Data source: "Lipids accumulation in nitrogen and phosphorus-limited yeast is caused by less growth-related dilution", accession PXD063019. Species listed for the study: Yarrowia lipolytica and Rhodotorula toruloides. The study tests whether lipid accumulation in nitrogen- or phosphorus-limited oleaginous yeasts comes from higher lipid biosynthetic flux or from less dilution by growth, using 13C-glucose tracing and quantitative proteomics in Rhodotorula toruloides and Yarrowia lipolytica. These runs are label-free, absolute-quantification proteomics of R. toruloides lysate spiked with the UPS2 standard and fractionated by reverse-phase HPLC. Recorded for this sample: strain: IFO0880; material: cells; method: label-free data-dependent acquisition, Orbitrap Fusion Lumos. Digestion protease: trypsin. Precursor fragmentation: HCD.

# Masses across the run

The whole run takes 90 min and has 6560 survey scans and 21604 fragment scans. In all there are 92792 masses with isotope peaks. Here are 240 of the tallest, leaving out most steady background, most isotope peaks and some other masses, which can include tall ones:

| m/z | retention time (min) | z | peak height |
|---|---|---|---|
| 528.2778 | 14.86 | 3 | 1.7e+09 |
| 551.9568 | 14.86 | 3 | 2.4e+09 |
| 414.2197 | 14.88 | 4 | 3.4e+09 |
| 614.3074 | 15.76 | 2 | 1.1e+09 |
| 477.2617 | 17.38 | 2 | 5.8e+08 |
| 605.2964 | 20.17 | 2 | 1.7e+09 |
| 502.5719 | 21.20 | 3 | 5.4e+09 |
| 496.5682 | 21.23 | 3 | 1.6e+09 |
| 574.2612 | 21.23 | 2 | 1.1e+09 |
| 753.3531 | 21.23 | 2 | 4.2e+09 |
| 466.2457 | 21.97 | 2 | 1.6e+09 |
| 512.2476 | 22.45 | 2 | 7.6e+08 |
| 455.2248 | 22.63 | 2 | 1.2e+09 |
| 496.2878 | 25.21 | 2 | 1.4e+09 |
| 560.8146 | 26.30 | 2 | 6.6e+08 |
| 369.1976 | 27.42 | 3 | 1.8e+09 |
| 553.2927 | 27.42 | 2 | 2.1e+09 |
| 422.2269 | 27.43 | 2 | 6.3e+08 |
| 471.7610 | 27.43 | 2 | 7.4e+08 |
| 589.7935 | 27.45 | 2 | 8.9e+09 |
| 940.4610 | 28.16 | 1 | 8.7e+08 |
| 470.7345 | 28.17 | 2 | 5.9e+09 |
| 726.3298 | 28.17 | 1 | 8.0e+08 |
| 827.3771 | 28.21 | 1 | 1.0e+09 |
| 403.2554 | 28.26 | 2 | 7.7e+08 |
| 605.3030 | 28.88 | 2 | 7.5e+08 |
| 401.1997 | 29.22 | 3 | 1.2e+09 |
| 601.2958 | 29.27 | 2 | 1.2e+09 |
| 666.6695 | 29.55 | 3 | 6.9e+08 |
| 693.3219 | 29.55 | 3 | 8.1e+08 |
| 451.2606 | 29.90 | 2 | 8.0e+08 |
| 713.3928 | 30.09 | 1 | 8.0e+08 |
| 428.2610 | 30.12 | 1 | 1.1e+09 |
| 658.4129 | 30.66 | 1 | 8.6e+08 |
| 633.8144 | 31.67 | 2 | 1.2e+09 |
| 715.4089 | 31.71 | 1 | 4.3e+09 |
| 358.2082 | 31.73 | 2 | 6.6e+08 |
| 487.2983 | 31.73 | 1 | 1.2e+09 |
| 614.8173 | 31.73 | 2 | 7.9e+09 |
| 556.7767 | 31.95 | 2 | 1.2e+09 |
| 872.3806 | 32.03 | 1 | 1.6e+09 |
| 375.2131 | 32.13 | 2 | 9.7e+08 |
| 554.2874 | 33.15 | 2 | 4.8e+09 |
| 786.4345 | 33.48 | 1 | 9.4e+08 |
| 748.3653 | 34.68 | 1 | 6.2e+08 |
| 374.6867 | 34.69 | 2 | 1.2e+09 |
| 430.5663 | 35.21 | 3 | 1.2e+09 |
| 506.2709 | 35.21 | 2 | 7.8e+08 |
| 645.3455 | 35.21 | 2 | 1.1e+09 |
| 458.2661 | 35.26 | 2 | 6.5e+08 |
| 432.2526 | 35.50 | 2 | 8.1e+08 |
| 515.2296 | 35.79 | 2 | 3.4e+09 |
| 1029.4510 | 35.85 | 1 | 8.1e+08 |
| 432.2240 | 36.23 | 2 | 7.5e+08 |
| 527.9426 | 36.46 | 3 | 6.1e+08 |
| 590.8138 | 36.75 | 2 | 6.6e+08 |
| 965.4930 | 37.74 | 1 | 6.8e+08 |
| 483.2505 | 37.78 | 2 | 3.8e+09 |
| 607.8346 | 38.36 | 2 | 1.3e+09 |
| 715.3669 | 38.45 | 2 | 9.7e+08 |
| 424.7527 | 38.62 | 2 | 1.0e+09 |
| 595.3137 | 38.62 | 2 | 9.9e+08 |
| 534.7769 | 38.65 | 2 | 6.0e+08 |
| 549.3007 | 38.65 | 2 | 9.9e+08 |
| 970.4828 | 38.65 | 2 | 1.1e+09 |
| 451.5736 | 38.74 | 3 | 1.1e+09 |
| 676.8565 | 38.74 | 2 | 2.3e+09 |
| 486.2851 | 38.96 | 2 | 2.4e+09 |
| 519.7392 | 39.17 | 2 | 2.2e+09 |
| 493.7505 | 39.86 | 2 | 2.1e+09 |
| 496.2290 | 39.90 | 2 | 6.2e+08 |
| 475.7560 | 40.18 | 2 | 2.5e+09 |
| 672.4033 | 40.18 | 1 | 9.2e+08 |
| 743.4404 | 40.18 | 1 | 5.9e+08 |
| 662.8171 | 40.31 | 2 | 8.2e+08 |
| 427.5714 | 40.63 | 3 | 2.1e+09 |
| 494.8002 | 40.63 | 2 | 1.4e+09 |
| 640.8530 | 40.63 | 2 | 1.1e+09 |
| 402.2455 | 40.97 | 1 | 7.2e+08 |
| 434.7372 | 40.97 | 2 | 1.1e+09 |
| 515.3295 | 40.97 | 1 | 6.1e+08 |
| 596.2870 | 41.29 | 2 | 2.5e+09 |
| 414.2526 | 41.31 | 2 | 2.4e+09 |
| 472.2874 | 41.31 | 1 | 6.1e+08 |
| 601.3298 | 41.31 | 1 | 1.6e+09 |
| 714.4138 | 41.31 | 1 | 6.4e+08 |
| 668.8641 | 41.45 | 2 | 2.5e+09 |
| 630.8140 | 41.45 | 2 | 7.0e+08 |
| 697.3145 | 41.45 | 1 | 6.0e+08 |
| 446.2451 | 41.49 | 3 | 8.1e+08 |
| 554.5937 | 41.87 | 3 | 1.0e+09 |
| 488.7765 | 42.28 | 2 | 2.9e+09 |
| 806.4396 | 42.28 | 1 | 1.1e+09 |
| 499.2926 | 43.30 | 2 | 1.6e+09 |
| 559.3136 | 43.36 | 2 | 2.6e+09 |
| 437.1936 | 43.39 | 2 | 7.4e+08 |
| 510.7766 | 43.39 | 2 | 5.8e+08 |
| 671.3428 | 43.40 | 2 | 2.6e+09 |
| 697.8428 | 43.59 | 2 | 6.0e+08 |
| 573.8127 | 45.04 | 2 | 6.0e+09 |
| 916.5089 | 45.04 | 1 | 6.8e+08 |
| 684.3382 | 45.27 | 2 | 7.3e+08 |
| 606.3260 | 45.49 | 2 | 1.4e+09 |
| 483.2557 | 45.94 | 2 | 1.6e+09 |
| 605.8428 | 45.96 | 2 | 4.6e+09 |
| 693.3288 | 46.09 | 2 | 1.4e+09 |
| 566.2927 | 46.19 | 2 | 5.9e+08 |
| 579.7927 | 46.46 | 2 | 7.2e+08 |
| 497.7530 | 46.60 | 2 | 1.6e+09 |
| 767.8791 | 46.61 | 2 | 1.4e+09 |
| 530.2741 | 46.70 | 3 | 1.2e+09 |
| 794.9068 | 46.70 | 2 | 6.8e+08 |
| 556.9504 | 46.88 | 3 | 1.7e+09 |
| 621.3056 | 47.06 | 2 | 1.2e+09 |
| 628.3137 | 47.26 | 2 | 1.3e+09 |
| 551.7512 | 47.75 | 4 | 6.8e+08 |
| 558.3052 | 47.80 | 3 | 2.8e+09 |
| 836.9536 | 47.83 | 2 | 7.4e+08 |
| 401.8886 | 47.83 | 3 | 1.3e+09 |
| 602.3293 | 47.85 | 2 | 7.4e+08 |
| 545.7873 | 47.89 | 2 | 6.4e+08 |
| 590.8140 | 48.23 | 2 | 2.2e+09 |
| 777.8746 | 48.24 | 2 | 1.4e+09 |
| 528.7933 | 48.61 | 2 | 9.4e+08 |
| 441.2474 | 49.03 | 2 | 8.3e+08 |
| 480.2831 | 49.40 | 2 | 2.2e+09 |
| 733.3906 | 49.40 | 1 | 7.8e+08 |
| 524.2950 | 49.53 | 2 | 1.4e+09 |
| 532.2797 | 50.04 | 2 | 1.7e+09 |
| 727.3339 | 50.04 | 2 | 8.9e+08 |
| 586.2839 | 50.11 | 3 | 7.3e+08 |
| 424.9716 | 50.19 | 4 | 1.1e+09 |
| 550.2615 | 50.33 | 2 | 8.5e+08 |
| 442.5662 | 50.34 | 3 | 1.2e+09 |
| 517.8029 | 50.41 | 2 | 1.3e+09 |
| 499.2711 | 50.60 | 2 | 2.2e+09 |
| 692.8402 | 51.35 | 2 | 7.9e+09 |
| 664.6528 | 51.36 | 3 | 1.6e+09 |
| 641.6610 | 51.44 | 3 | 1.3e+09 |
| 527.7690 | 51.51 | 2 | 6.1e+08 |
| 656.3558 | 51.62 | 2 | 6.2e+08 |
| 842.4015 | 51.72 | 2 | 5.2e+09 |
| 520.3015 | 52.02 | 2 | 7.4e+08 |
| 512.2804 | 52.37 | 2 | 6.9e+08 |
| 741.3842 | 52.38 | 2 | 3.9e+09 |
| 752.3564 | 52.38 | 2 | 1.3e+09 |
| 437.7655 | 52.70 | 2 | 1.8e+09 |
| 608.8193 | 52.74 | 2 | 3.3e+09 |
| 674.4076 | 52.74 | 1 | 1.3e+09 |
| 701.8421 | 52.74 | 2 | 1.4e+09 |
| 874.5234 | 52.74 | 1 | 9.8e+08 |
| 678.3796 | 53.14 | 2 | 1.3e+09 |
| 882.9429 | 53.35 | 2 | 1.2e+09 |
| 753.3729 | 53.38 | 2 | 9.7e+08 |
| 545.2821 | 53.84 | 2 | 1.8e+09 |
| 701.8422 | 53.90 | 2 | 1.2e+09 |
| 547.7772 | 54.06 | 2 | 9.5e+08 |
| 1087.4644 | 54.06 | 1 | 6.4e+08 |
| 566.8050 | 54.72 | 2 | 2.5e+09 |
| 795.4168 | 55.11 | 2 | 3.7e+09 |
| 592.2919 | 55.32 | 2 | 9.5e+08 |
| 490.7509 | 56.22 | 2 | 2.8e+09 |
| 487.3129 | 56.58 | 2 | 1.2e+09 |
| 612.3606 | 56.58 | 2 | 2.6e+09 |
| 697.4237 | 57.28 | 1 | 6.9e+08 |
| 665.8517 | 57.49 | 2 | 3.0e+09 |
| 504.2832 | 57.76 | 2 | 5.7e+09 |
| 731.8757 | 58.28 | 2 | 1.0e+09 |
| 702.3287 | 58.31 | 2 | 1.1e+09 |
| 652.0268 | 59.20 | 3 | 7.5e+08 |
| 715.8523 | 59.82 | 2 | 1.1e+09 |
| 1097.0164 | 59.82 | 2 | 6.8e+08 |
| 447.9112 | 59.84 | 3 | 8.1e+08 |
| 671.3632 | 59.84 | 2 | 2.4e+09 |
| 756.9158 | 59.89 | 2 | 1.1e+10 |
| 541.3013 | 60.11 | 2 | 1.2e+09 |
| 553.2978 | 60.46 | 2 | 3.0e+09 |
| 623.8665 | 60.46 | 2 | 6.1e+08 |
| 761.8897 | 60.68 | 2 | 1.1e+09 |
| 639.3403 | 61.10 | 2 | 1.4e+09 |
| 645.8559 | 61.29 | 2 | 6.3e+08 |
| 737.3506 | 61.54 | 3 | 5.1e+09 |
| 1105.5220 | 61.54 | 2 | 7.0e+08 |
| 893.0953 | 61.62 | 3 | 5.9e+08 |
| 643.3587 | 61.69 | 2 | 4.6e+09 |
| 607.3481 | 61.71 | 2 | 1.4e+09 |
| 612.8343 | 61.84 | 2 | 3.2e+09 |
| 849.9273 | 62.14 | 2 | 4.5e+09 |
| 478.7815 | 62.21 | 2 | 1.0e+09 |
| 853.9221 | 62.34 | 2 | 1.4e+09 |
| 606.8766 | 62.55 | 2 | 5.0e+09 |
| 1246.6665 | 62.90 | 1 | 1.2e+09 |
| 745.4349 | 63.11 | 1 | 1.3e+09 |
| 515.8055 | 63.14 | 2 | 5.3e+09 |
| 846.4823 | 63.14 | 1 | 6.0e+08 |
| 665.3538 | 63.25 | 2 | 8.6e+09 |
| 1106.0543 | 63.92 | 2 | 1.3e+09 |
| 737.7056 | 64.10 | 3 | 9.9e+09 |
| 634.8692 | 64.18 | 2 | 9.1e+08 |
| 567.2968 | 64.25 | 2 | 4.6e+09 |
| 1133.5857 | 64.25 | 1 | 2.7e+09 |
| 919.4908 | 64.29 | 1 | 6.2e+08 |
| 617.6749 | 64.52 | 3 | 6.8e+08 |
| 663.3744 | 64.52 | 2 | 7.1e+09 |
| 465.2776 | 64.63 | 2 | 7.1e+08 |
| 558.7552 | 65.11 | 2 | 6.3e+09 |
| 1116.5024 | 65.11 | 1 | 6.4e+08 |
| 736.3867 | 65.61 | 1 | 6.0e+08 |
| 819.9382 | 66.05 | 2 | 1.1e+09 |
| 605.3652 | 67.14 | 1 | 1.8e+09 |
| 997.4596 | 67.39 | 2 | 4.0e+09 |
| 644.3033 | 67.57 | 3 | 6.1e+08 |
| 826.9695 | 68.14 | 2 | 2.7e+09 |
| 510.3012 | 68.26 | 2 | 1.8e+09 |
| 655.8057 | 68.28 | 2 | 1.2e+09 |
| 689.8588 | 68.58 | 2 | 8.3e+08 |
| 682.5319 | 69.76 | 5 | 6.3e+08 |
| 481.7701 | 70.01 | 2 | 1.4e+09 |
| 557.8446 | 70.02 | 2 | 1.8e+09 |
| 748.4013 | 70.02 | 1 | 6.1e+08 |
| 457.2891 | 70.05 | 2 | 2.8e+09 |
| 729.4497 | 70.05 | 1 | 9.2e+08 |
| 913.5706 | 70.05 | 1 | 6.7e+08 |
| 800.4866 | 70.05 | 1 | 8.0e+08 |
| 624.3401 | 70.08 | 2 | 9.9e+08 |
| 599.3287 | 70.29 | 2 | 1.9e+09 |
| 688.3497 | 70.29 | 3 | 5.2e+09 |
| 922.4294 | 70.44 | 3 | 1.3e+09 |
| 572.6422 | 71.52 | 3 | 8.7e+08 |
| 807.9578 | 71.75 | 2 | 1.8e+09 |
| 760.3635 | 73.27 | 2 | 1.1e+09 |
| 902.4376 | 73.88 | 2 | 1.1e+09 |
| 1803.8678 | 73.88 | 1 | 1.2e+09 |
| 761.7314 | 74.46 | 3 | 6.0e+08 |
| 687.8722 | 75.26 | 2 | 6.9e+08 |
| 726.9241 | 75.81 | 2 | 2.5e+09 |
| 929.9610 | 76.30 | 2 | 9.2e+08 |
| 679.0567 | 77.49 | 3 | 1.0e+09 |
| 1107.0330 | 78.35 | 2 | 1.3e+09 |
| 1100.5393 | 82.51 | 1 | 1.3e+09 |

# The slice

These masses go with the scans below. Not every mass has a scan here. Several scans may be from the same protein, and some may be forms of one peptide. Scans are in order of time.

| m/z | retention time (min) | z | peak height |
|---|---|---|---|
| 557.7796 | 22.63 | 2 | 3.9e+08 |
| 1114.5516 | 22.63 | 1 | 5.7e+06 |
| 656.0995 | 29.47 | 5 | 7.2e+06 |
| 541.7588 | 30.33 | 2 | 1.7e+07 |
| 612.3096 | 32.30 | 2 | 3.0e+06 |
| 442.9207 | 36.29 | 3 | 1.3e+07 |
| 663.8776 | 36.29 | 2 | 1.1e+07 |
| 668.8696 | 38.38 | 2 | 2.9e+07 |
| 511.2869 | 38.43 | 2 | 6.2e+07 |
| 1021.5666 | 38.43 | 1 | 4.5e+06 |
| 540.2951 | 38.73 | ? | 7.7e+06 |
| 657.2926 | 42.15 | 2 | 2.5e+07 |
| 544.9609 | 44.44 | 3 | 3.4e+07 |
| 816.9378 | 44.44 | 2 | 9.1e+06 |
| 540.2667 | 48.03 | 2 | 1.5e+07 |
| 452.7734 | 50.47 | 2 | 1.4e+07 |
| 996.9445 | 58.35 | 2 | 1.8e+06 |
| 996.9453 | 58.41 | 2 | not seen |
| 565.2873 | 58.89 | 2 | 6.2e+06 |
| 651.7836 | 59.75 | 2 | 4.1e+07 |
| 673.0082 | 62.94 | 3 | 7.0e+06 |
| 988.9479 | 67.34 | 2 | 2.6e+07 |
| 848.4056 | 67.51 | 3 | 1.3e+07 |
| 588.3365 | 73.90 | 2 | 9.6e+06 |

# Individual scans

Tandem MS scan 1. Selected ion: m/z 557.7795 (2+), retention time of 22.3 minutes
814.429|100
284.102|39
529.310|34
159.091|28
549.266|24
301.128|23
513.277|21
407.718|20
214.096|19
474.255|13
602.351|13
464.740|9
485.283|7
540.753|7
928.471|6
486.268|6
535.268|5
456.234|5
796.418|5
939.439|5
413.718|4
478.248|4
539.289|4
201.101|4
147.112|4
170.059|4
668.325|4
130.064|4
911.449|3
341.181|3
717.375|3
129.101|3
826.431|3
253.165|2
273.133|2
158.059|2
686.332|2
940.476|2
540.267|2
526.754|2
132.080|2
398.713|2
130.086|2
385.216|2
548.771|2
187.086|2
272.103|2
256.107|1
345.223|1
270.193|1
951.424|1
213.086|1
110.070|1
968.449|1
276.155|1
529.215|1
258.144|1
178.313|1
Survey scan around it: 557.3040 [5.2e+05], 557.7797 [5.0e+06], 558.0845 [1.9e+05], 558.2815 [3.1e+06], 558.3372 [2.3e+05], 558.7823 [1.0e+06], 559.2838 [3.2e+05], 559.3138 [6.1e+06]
Peptide: WNPDKPTEK
Match confidence: 0.99
Close rivals: none in contention
Peaks accounted for: 147.112 is y1, 276.155 is y2, 474.255 is y4, 602.351 is y5, 717.375 is y6, 814.429 is y7, 407.718 is y7(2+), 928.471 is y8, 464.740 is y8(2+), 301.128 is b2, 968.449 is b8, 129.101 is y1-18, 130.086 is y1-17, 258.144 is y2-18, 796.418 is y7-18, 398.713 is y7-18(2+), 911.449 is y8-17, 284.102 is b2-17, 951.424 is b8-17, 273.133 is a2, 548.771 is prec-18(2+), 549.266 is prec-17(2+), 213.086 is int. PD, 341.181 is int. PDK, 668.325 is int. PDKPTE, 159.091 is W immonium

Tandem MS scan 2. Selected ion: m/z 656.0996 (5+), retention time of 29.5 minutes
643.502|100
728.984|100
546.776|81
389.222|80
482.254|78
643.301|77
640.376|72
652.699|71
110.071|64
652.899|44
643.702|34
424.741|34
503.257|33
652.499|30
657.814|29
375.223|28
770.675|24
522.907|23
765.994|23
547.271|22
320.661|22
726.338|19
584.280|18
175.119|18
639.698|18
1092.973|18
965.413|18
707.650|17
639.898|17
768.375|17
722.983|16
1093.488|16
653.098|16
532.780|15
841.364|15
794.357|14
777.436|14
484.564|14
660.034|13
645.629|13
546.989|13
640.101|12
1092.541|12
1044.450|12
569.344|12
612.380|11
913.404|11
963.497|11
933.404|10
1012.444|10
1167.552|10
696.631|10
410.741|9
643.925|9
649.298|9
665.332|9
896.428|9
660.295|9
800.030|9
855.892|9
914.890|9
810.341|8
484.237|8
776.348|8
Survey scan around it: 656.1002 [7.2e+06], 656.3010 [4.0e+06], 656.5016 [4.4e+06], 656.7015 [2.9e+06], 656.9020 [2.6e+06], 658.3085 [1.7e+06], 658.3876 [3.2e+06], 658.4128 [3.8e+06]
Peptide: LREAVAHADEPSATM[+15.9949]DDHFAEAQQHQAER
Match confidence: 0.99
Close rivals: none in contention
Peaks accounted for: 175.119 is y1, 503.257 is y4, 320.661 is y5(2+), 768.375 is y6, 896.428 is y7, 484.237 is y8(2+), 1167.552 is y10, 584.280 is y10(2+), 657.814 is y11(2+), 726.338 is y12(2+), 484.564 is y12(3+), 522.907 is y13(3+), 841.364 is y14(2+), 914.890 is y15(2+), 965.413 is y16(2+), 1044.450 is y18(2+), 696.631 is y18(3+), 1092.973 is y19(2+), 728.984 is y19(3+), 810.341 is y21(3+), 569.344 is b5, 640.376 is b6, 777.436 is b7, 389.222 is b7(2+), 424.741 is b8(2+), 963.497 is b9, 482.254 is b9(2+), 1092.541 is b10, 546.776 is b10(2+), 855.892 is b16(2+), 913.404 is b17(2+), 770.675 is b21(3+), 794.357 is b22(3+), 649.298 is y11-17(2+), 1012.444 is y18-64(2+), 665.332 is b13-18(2+), 612.380 is a6, 643.301 is prec-64(5+), 652.499 is prec-18(5+), 652.699 is prec-17(5+), 110.071 is H immonium, 643.502 is prec-64(5+) iso1, 643.702 is prec-64(5+) iso2, 652.899 is prec-17(5+) iso1, 653.098 is prec-17(5+) iso2

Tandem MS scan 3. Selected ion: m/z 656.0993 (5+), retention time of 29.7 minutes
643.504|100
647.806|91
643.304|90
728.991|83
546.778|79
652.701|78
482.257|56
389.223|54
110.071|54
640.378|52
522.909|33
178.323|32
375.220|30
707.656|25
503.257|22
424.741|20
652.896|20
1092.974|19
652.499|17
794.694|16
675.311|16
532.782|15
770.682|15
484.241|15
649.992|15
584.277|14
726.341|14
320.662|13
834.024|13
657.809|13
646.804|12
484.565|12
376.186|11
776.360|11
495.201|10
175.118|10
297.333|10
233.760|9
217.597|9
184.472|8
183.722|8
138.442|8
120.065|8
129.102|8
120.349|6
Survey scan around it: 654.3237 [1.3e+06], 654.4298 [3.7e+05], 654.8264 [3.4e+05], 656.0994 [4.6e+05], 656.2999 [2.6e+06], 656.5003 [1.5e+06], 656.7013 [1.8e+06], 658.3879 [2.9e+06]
The same precursor as scan 2 and at about the same time. Recurring here: scan 2's y8(2+), y10(2+), y11(2+), y12(2+), y12(3+), y13(3+), y19(2+) and y19(3+).
Peptide: LREAVAHADEPSATM[+15.9949]DDHFAEAQQHQAER
Match confidence: 0.90
Close rivals: none in contention
Peaks accounted for: 175.118 is y1, 503.257 is y4, 320.662 is y5(2+), 484.241 is y8(2+), 584.277 is y10(2+), 657.809 is y11(2+), 726.341 is y12(2+), 484.565 is y12(3+), 522.909 is y13(3+), 1092.974 is y19(2+), 728.991 is y19(3+), 834.024 is y22(3+), 640.378 is b6, 389.223 is b7(2+), 424.741 is b8(2+), 482.257 is b9(2+), 546.778 is b10(2+), 770.682 is b21(3+), 643.304 is prec-64(5+), 652.499 is prec-18(5+), 652.701 is prec-17(5+), 110.071 is H immonium, 643.504 is prec-64(5+) iso1, 652.896 is prec-17(5+) iso1

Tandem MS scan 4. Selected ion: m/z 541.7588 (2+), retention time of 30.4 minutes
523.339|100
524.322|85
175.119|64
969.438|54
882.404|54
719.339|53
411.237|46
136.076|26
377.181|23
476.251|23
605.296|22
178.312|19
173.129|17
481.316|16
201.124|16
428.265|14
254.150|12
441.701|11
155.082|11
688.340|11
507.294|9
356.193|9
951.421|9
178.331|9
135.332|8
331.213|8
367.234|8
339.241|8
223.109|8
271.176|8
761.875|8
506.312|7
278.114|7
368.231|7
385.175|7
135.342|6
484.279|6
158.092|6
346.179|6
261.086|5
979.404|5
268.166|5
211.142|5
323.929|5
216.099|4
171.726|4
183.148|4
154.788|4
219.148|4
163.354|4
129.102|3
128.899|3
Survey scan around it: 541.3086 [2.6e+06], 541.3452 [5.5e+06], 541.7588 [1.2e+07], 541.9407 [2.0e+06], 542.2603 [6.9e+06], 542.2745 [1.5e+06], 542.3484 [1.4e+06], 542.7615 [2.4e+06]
Peptide: LSYNEVSDR
Match confidence: 0.99
Close rivals: none in contention
Peaks accounted for: 175.119 is y1, 377.181 is y3, 476.251 is y4, 605.296 is y5, 719.339 is y6, 882.404 is y7, 441.701 is y7(2+), 969.438 is y8, 201.124 is b2, 158.092 is y1-17, 951.421 is y8-18, 346.179 is b3-18, 688.340 is b6-18, 173.129 is a2, 278.114 is int. YN, 136.076 is Y immonium

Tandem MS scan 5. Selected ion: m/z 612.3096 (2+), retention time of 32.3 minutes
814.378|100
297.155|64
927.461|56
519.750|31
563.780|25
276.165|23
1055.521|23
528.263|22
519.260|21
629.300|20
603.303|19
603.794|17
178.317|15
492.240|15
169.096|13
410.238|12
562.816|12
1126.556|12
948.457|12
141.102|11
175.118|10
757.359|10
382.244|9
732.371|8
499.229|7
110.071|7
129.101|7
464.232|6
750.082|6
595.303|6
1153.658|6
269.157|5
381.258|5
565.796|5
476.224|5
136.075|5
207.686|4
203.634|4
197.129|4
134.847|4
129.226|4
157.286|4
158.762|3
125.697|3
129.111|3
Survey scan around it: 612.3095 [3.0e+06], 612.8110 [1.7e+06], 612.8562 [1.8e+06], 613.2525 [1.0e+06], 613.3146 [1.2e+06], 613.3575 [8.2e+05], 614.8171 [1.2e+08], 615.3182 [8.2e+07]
Peptide: PAQIGQHSETR
Match confidence: 0.99
Close rivals: none in contention
Peaks accounted for: 175.118 is y1, 276.165 is y2, 492.240 is y4, 629.300 is y5, 757.359 is y6, 814.378 is y7, 927.461 is y8, 464.232 is y8(2+), 1055.521 is y9, 528.263 is y9(2+), 1126.556 is y10, 563.780 is y10(2+), 169.096 is b2, 297.155 is b3, 410.238 is b4, 732.371 is b7, 948.457 is b9, 519.260 is y9-18(2+), 519.750 is y9-17(2+), 141.102 is a2, 269.157 is a3, 382.244 is a4, 603.303 is prec-18(2+), 603.794 is prec-17(2+), 110.071 is H immonium, 129.111 is R immonium

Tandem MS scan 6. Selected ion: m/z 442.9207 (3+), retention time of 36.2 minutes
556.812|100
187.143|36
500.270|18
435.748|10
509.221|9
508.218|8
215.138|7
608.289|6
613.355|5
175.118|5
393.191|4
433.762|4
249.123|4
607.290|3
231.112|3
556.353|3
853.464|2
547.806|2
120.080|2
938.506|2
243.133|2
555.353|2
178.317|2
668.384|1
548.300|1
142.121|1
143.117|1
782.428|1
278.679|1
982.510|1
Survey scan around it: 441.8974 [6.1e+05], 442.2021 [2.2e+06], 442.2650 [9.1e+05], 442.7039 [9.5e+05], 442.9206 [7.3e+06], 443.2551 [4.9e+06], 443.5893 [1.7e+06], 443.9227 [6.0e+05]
Peptide: TILEANSRPGLR
Match confidence: 0.90
Close rivals: none in contention
Peaks accounted for: 175.118 is y1, 435.748 is y8(2+), 500.270 is y9(2+), 556.812 is y10(2+), 613.355 is y11(2+), 215.138 is b2, 668.384 is y6-17, 782.428 is y7-17, 853.464 is y8-17, 982.510 is y9-17, 547.806 is y10-18(2+), 548.300 is y10-17(2+), 187.143 is a2, 243.133 is int. LE

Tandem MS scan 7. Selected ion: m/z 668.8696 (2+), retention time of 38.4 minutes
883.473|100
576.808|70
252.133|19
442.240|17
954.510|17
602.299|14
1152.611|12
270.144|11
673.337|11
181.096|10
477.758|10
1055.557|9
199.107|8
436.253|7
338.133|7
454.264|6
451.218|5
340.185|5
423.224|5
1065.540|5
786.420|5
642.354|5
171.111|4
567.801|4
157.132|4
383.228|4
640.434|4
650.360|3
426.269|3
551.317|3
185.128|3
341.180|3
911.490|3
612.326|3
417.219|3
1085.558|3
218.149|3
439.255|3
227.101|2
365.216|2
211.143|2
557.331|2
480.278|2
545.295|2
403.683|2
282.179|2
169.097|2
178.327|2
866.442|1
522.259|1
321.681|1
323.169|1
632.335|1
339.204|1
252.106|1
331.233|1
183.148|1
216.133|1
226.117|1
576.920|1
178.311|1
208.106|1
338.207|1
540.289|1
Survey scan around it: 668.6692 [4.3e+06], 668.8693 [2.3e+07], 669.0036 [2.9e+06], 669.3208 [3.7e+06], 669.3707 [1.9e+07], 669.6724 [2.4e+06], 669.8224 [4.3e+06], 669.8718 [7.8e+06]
Peptide: LAPTAPLAGQGQGR
Match confidence: 0.99
Close rivals: none in contention
Peaks accounted for: 417.219 is y4, 602.299 is y6, 673.337 is y7, 786.420 is y8, 883.473 is y9, 442.240 is y9(2+), 954.510 is y10, 477.758 is y10(2+), 1055.557 is y11, 1152.611 is y12, 576.808 is y12(2+), 612.326 is y13(2+), 185.128 is b2, 282.179 is b3, 383.228 is b4, 454.264 is b5, 551.317 is b6, 866.442 is y9-17, 567.801 is y12-18(2+), 365.216 is b4-18, 436.253 is b5-18, 157.132 is a2, 426.269 is a5, 169.097 is int. AP, 171.111 is int. PT-28, 181.096 is int. PT-18, 183.148 is int. PL-28, 199.107 is int. PT, 211.143 is int. PL, 252.133 is int. APT-18, 270.144 is int. APT, 339.204 is int. PLAG, 341.180 is int. APTA, 480.278 is int. PTAPL

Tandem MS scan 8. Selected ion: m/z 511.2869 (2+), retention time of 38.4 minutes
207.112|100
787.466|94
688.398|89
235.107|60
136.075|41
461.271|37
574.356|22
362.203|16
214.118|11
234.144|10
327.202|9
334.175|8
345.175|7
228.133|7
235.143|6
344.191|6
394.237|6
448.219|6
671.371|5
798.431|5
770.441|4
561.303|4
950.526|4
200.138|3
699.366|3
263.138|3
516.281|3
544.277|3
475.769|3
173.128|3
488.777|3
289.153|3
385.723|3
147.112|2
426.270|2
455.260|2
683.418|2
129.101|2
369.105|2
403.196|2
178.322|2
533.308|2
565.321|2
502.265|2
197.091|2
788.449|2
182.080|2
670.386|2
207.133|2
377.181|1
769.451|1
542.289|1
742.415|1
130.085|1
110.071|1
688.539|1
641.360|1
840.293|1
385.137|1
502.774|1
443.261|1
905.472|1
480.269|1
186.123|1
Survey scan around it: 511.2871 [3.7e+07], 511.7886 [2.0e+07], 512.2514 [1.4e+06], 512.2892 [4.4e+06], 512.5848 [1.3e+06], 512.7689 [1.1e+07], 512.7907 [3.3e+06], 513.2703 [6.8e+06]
Peptide: AYVNIVQSK
Match confidence: 0.99
Close rivals: none in contention
Peaks accounted for: 147.112 is y1, 234.144 is y2, 362.203 is y3, 461.271 is y4, 574.356 is y5, 688.398 is y6, 787.466 is y7, 394.237 is y7(2+), 950.526 is y8, 475.769 is y8(2+), 235.107 is b2, 334.175 is b3, 448.219 is b4, 561.303 is b5, 129.101 is y1-18, 130.085 is y1-17, 344.191 is y3-18, 345.175 is y3-17, 443.261 is y4-18, 670.386 is y6-18, 671.371 is y6-17, 769.451 is y7-18, 770.441 is y7-17, 385.723 is y7-17(2+), 544.277 is b5-17, 207.112 is a2, 533.308 is a5, 502.774 is prec-17(2+), 186.123 is int. VN-28, 200.138 is int. NI-28, 214.118 is int. VN, 228.133 is int. NI, 235.143 is int. YV-28, 263.138 is int. YV, 327.202 is int. VNI, 377.181 is int. YVN, 426.270 is int. VNIV, 455.260 is int. NIVQ, 136.075 is Y immonium

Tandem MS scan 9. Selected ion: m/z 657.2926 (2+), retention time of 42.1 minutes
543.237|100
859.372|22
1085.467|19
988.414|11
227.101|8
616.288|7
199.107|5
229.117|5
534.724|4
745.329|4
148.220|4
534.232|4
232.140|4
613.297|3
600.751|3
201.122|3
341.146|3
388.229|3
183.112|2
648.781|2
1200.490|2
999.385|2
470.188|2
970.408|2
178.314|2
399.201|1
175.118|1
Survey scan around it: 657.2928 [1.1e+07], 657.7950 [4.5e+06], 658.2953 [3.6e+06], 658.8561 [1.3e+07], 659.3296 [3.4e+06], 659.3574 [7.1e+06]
Peptide: LDPENEC[+125.0477]GVGR
Match confidence: 0.99
Close rivals: none in contention
Peaks accounted for: 175.118 is y1, 232.140 is y2, 388.229 is y4, 616.288 is y5, 745.329 is y6, 859.372 is y7, 988.414 is y8, 1085.467 is y9, 543.237 is y9(2+), 1200.490 is y10, 600.751 is y10(2+), 229.117 is b2, 970.408 is y8-18, 534.232 is y9-18(2+), 534.724 is y9-17(2+), 201.122 is a2, 648.781 is prec-17(2+), 199.107 is int. PE-28, 227.101 is int. PE, 341.146 is int. PEN, 470.188 is int. PENE

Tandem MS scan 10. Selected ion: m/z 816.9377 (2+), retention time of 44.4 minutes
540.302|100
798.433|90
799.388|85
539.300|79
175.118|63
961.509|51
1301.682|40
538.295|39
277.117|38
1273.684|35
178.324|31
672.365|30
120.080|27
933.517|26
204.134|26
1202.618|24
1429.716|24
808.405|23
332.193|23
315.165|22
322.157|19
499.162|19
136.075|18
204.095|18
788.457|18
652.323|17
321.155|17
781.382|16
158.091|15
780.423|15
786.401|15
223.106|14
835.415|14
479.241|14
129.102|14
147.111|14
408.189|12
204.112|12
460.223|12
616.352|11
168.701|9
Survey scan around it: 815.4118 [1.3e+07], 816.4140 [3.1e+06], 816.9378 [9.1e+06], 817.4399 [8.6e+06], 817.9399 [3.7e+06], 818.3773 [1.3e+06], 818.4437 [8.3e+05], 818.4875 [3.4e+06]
Peptide: RGTLEIQYPSGVQGK
Match confidence: 0.90
Close rivals: none in contention
Peaks accounted for: 147.111 is y1, 204.134 is y2, 332.193 is y3, 672.365 is y7, 835.415 is y8, 798.433 is b7, 961.509 is b8, 1202.618 is b11, 1301.682 is b12, 1429.716 is b13, 129.102 is y1-18, 315.165 is y3-17, 539.300 is b5-18, 780.423 is b7-18, 933.517 is a8, 1273.684 is a12, 136.075 is Y immonium

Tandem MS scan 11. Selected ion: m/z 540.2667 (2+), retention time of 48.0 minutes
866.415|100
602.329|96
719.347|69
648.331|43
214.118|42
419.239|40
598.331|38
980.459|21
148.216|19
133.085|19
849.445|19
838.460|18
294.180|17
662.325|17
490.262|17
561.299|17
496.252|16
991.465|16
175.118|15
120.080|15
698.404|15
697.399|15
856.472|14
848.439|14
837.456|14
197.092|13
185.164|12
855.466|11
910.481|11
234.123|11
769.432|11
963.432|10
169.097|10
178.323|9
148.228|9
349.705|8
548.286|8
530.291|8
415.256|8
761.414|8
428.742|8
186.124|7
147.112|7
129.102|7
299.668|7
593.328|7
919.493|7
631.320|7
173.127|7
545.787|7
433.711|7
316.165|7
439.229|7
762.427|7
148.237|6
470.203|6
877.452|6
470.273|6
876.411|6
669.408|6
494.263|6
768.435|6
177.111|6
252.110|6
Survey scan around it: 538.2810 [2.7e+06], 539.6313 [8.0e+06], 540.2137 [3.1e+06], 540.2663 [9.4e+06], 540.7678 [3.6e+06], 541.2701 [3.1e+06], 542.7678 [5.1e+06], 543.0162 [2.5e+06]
Peptide: VNFGNEPFR
Match confidence: 0.99
Close rivals: none in contention
Peaks accounted for: 175.118 is y1, 419.239 is y3, 548.286 is y4, 662.325 is y5, 719.347 is y6, 866.415 is y7, 433.711 is y7(2+), 980.459 is y8, 214.118 is b2, 963.432 is y8-17, 197.092 is b2-17, 186.124 is a2, 120.080 is F immonium
Probably mixed in: RLEAQVASISATVDR (3+), giving 470.273 is b4, 490.262 is y4, 561.299 is y5, 598.331 is b5, 648.331 is y6, 697.399 is b6, 761.414 is y7, 768.435 is b7, 855.466 is b8

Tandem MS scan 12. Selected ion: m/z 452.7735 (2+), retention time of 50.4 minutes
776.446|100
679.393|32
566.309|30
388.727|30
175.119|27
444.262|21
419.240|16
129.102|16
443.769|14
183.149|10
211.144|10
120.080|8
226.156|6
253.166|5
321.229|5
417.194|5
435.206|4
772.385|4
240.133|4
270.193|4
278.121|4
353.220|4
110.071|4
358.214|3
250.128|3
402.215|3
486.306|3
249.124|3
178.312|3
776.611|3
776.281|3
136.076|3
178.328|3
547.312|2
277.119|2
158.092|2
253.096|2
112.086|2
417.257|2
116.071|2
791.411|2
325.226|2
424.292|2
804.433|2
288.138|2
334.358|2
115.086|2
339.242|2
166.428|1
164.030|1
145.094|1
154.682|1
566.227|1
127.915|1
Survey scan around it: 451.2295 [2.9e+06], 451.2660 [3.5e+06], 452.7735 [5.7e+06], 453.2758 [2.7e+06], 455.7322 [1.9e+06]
Peptide: KPLFPFR
Match confidence: 0.99
Close rivals: none in contention
Peaks accounted for: 175.119 is y1, 419.240 is y3, 566.309 is y4, 679.393 is y5, 776.446 is y6, 388.727 is y6(2+), 226.156 is b2, 339.242 is b3, 486.306 is b4, 158.092 is y1-17, 402.215 is y3-17, 321.229 is b3-18, 443.769 is prec-18(2+), 444.262 is prec-17(2+), 183.149 is int. PL-28, 211.144 is int. PL, 358.214 is int. PLF, 112.086 is R-17 immonium, 120.080 is F immonium

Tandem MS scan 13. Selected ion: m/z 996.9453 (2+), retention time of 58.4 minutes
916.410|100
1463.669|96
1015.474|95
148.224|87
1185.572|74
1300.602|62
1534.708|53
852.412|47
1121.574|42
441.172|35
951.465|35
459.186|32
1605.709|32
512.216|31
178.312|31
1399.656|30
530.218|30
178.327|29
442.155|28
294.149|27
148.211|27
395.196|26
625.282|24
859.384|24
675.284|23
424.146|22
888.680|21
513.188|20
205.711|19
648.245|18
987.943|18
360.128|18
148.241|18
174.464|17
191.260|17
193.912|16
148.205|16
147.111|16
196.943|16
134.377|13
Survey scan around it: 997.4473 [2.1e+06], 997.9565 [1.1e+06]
Peptide: GTNDAAYDGIVGAYTETM[+15.9949]K
Match confidence: 0.99
Close rivals: none in contention
Peaks accounted for: 147.111 is y1, 294.149 is y2, 395.196 is y3, 625.282 is y5, 859.384 is y7, 916.410 is y8, 1015.474 is y9, 1185.572 is y11, 1300.602 is y12, 1463.669 is y13, 1534.708 is y14, 459.186 is b5, 530.218 is b6, 852.412 is y8-64, 1121.574 is y11-64, 441.172 is b5-18, 442.155 is b5-17, 512.216 is b6-18, 513.188 is b6-17, 675.284 is b7-18, 987.943 is prec-18(2+)

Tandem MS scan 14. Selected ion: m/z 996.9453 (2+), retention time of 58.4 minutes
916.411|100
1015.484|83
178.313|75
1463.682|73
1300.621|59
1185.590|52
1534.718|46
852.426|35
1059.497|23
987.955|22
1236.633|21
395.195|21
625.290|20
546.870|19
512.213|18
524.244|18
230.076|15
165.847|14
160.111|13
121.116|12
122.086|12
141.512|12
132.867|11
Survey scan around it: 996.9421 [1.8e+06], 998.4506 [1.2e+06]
Same precursor as scan 13 and at about the same time. The peaks in common include that scan's y3, y5, y8, y9, y11, y12, y13 and y14.
Peptide: GTNDAAYDGIVGAYTETM[+15.9949]K
Match confidence: 0.99
Close rivals: none in contention
Peaks accounted for: 395.195 is y3, 524.244 is y4, 625.290 is y5, 916.411 is y8, 1015.484 is y9, 1185.590 is y11, 1300.621 is y12, 1463.682 is y13, 1534.718 is y14, 512.213 is b6-18, 987.955 is prec-18(2+)

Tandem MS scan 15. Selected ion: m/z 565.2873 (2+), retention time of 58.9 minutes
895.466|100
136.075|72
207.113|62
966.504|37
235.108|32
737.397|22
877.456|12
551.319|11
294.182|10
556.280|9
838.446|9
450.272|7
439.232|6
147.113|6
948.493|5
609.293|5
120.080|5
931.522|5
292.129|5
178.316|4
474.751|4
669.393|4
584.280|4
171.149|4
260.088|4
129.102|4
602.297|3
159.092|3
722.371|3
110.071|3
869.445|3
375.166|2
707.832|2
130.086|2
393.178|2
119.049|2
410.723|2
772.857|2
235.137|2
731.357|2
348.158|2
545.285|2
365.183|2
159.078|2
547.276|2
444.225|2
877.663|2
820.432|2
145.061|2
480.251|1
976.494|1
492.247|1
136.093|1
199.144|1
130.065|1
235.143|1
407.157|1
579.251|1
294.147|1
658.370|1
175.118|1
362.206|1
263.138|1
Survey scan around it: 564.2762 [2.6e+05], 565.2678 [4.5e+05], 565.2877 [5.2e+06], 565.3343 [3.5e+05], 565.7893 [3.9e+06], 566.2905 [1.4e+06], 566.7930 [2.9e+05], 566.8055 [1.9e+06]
Peptide: YAGTWTGVFK
Match confidence: 0.99
Close rivals: none in contention
Peaks accounted for: 147.113 is y1, 294.182 is y2, 450.272 is y4, 551.319 is y5, 737.397 is y6, 838.446 is y7, 895.466 is y8, 966.504 is y9, 235.108 is b2, 292.129 is b3, 393.178 is b4, 579.251 is b5, 129.102 is y1-18, 130.086 is y1-17, 820.432 is y7-18, 410.723 is y7-18(2+), 877.456 is y8-18, 439.232 is y8-18(2+), 948.493 is y9-18, 474.751 is y9-18(2+), 375.166 is b4-18, 207.113 is a2, 365.183 is a4, 556.280 is prec-18(2+), 159.078 is int. GT, 444.225 is int. WTGV, 120.080 is F immonium, 136.075 is Y immonium, 159.092 is W immonium

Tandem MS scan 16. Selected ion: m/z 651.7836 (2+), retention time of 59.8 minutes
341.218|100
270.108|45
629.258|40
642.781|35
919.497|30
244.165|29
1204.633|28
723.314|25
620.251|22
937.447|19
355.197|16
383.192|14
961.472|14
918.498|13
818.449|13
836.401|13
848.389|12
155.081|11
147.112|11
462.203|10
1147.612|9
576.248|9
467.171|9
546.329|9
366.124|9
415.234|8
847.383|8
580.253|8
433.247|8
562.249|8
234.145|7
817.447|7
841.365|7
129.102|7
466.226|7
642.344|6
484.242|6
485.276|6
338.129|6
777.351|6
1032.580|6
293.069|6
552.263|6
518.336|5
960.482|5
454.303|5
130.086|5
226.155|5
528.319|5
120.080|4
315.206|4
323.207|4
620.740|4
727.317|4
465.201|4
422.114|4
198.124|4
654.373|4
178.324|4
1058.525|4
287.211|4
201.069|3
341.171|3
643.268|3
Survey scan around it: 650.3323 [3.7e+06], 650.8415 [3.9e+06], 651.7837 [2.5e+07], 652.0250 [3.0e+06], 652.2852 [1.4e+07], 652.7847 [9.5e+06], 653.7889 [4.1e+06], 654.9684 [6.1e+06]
Peptide: C[+125.0477]HTIFNC[+125.0477]SK
Match confidence: 0.99
Close rivals: none in contention
Peaks accounted for: 147.112 is y1, 234.145 is y2, 462.203 is y3, 576.248 is y4, 723.314 is y5, 836.401 is y6, 937.447 is y7, 366.124 is b2, 467.171 is b3, 580.253 is b4, 727.317 is b5, 841.365 is b6, 129.102 is y1-18, 130.086 is y1-17, 562.249 is b4-18, 201.069 is a1, 338.129 is a2, 552.263 is a4, 642.781 is prec-18(2+), 643.268 is prec-17(2+), 120.080 is F immonium

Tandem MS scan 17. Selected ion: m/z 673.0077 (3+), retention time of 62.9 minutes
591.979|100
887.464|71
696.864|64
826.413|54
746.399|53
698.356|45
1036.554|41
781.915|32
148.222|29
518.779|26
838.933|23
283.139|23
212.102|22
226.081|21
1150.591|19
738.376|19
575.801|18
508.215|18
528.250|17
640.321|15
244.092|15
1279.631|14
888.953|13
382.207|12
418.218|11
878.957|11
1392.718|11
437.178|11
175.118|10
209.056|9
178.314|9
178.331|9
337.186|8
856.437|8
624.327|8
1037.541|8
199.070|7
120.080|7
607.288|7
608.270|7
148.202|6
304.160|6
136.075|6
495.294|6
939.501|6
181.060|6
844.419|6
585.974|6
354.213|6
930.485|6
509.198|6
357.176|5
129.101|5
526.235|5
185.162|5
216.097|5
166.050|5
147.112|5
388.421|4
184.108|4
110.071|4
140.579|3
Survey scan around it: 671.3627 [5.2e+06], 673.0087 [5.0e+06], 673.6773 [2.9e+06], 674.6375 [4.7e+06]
Peptide: ENPNAVLENPLQGISHER
Match confidence: 0.99
Close rivals: none in contention
Peaks accounted for: 175.118 is y1, 304.160 is y2, 528.250 is y4, 698.356 is y6, 826.413 is y7, 939.501 is y8, 1036.554 is y9, 518.779 is y9(2+), 1150.591 is y10, 575.801 is y10(2+), 1279.631 is y11, 640.321 is y11(2+), 1392.718 is y12, 696.864 is y12(2+), 746.399 is y13(2+), 781.915 is y14(2+), 838.933 is y15(2+), 887.464 is y16(2+), 591.979 is y16(3+), 244.092 is b2, 738.376 is b7, 878.957 is y16-17(2+), 226.081 is b2-18, 437.178 is b4-18, 508.215 is b5-18, 509.198 is b5-17, 607.288 is b6-18, 608.270 is b6-17, 216.097 is a2, 184.108 is int. NP-28, 212.102 is int. NP, 283.139 is int. PNA, 357.176 is int. LEN, 382.207 is int. PNAV, 495.294 is int. PNAVL, 110.071 is H immonium

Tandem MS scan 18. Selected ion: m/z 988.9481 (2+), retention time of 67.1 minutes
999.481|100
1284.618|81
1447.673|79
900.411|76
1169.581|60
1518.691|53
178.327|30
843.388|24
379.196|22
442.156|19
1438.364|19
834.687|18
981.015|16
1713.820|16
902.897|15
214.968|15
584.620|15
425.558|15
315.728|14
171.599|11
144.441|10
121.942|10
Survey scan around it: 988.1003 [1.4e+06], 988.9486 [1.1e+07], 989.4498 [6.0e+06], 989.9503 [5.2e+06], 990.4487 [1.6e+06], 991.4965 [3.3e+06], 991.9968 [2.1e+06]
Against scan 13, the neutral mass is about 15.99 Da lighter. Shifted by that mass: scan 13's y3 to 379.196, y7 to 843.388, y8 to 900.411, y9 to 999.481, y11 to 1169.581.
Peptide: GTNDAAYDGIVGAYTETMK
Match confidence: 0.90
Close rivals: none in contention
Peaks accounted for: 379.196 is y3, 843.388 is y7, 900.411 is y8, 999.481 is y9, 1169.581 is y11, 1284.618 is y12, 1447.673 is y13, 1518.691 is y14, 442.156 is b5-17

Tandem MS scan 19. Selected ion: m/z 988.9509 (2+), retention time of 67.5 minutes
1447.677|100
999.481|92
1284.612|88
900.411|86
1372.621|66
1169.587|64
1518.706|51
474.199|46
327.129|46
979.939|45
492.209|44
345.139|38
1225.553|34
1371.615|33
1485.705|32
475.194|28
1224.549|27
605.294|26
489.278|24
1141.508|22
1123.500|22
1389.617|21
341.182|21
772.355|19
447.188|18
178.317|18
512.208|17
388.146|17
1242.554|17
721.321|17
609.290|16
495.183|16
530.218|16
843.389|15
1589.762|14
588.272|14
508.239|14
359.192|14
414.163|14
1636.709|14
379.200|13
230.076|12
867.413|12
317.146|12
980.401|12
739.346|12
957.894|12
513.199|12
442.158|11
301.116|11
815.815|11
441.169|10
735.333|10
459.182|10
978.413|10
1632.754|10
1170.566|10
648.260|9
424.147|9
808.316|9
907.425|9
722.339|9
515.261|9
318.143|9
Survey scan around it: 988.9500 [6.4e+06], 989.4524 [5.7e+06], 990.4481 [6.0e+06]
The same precursor as scan 18 and at about the same time. Recurring here: that scan's y3, y7, y8, y9, y11, y12, y13 and y14.
Peptide: GTNDAAYDGIVGAYTETMK
Match confidence: 0.99
Close rivals: none in contention
Peaks accounted for: 379.200 is y3, 508.239 is y4, 609.290 is y5, 772.355 is y6, 843.389 is y7, 900.411 is y8, 999.481 is y9, 1169.587 is y11, 1284.612 is y12, 1447.677 is y13, 1518.706 is y14, 1589.762 is y15, 388.146 is b4, 459.182 is b5, 530.218 is b6, 808.316 is b8, 978.413 is b10, 441.169 is b5-18, 442.158 is b5-17, 512.208 is b6-18, 513.199 is b6-17, 979.939 is prec-18(2+), 230.076 is int. ND, 301.116 is int. NDA

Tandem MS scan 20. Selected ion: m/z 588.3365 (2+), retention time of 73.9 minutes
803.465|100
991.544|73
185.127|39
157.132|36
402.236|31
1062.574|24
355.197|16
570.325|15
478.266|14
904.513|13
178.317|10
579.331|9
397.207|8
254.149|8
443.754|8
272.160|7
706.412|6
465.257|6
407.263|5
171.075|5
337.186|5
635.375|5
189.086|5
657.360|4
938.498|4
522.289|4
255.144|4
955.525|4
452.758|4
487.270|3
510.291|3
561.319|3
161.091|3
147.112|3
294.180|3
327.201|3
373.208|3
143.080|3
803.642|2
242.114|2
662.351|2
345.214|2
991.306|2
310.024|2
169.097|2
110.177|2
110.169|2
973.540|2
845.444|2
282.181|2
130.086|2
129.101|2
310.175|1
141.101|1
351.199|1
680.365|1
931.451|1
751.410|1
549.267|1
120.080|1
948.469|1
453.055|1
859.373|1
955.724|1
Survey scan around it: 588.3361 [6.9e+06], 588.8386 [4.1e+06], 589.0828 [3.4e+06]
Peptide: no reliable match

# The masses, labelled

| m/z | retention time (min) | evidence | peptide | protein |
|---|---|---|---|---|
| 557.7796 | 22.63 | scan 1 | WNPDKPTEK | Succinate dehydrogenase [ubiquinone] iron-sulfur subunit, mitochondrial (A0A061B326) |
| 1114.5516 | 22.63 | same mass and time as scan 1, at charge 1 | WNPDKPTEK | Succinate dehydrogenase [ubiquinone] iron-sulfur subunit, mitochondrial (A0A061B326) |
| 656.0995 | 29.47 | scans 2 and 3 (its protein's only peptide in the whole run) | LREAVAHADEPSATM[+15.9949]DDHFAEAQQHQAER | Proteophosphoglycan ppg1 (A0A0K3C8M9) (rests on one peptide) |
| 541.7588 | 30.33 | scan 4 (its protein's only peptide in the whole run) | LSYNEVSDR | NudC domain-containing protein 1 (A0A0K3CE39) (rests on one peptide) |
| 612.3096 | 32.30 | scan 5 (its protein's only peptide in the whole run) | PAQIGQHSETR | Putative NIT2-nitrilase (A0A2T0AG57) (rests on one peptide) |
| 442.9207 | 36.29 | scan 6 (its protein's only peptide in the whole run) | TILEANSRPGLR | UDP-glucose 6-dehydrogenase (A0A061BIQ6) (rests on one peptide) |
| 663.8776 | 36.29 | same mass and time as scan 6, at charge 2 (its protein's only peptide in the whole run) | TILEANSRPGLR | UDP-glucose 6-dehydrogenase (A0A061BIQ6) (rests on one peptide) |
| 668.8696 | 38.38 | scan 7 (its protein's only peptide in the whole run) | LAPTAPLAGQGQGR | MDM34 (rests on one peptide) |
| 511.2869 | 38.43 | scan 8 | AYVNIVQSK | methylisocitrate lyase (A0A0K3CD57) |
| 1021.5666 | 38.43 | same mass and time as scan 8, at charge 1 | AYVNIVQSK | methylisocitrate lyase (A0A0K3CD57) |
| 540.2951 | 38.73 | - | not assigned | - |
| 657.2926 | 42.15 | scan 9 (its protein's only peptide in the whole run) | LDPENEC[+125.0477]GVGR | Cytoplasmic protein (A0A0K3CR56) (rests on one peptide) |
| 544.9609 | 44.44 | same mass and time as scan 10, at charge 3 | RGTLEIQYPSGVQGK | methylisocitrate lyase (A0A0K3CD57) |
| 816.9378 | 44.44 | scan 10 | RGTLEIQYPSGVQGK | methylisocitrate lyase (A0A0K3CD57) |
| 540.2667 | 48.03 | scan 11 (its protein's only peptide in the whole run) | VNFGNEPFR | Competence/damage-inducible protein CinA (A0A0K3CJ52) (rests on one peptide) |
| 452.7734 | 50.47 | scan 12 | KPLFPFR | Major facilitator superfamily domain-containing protein (A0A2S9ZXL2) |
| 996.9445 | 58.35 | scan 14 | GTNDAAYDGIVGAYTETM[+15.9949]K | Major facilitator superfamily domain-containing protein (A0A2S9ZXL2) |
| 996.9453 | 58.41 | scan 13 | GTNDAAYDGIVGAYTETM[+15.9949]K | Major facilitator superfamily domain-containing protein (A0A2S9ZXL2) |
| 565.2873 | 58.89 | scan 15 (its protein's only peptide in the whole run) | YAGTWTGVFK | BY PROTMAP: gi|647396337|emb|CDR38424.1| RHTO0S03e09384g1_1 [Rhodosporidium toruloides] (A0A0K3C4Q8) (rests on one peptide) |
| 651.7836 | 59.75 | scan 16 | C[+125.0477]HTIFNC[+125.0477]SK | Succinate dehydrogenase [ubiquinone] iron-sulfur subunit, mitochondrial (A0A061B326) |
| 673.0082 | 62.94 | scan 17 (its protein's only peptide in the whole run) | ENPNAVLENPLQGISHER | BY PROTMAP: gi|472581476|gb|EMS19210.1| MFS sugar transporter [Rhodosporidium toruloides NP11] gi|647397072|emb|CDR39840.1| RHTO0S04e10572g1_1 [Rhodosporidium toruloides] (A0A0K3CPK6) (rests on one peptide) |
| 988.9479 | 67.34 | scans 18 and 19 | GTNDAAYDGIVGAYTETMK | Major facilitator superfamily domain-containing protein (A0A2S9ZXL2) |
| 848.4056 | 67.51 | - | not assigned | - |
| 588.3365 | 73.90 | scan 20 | not assigned | - |

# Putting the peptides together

- Scans 1 and 16: 2 peptides of Succinate dehydrogenase [ubiquinone] iron-sulfur subunit, mitochondrial (RHTO0S_06e01596g, A0A061B326). These scans cover residues 39-47 and 232-240 of its 262 residues.
- Scans 8 and 10: 2 peptides of methylisocitrate lyase (FGENESH: predicted gene_5.234, A0A0K3CD57). These scans cover residues 62-76 and 517-525 of its 992 residues.
- Scans 12, 13, 14, 18 and 19: 2 peptides of Major facilitator superfamily domain-containing protein (AAT19DRAFT_11249, A0A2S9ZXL2). These scans cover residues 343-349 and 544-562 of its 621 residues.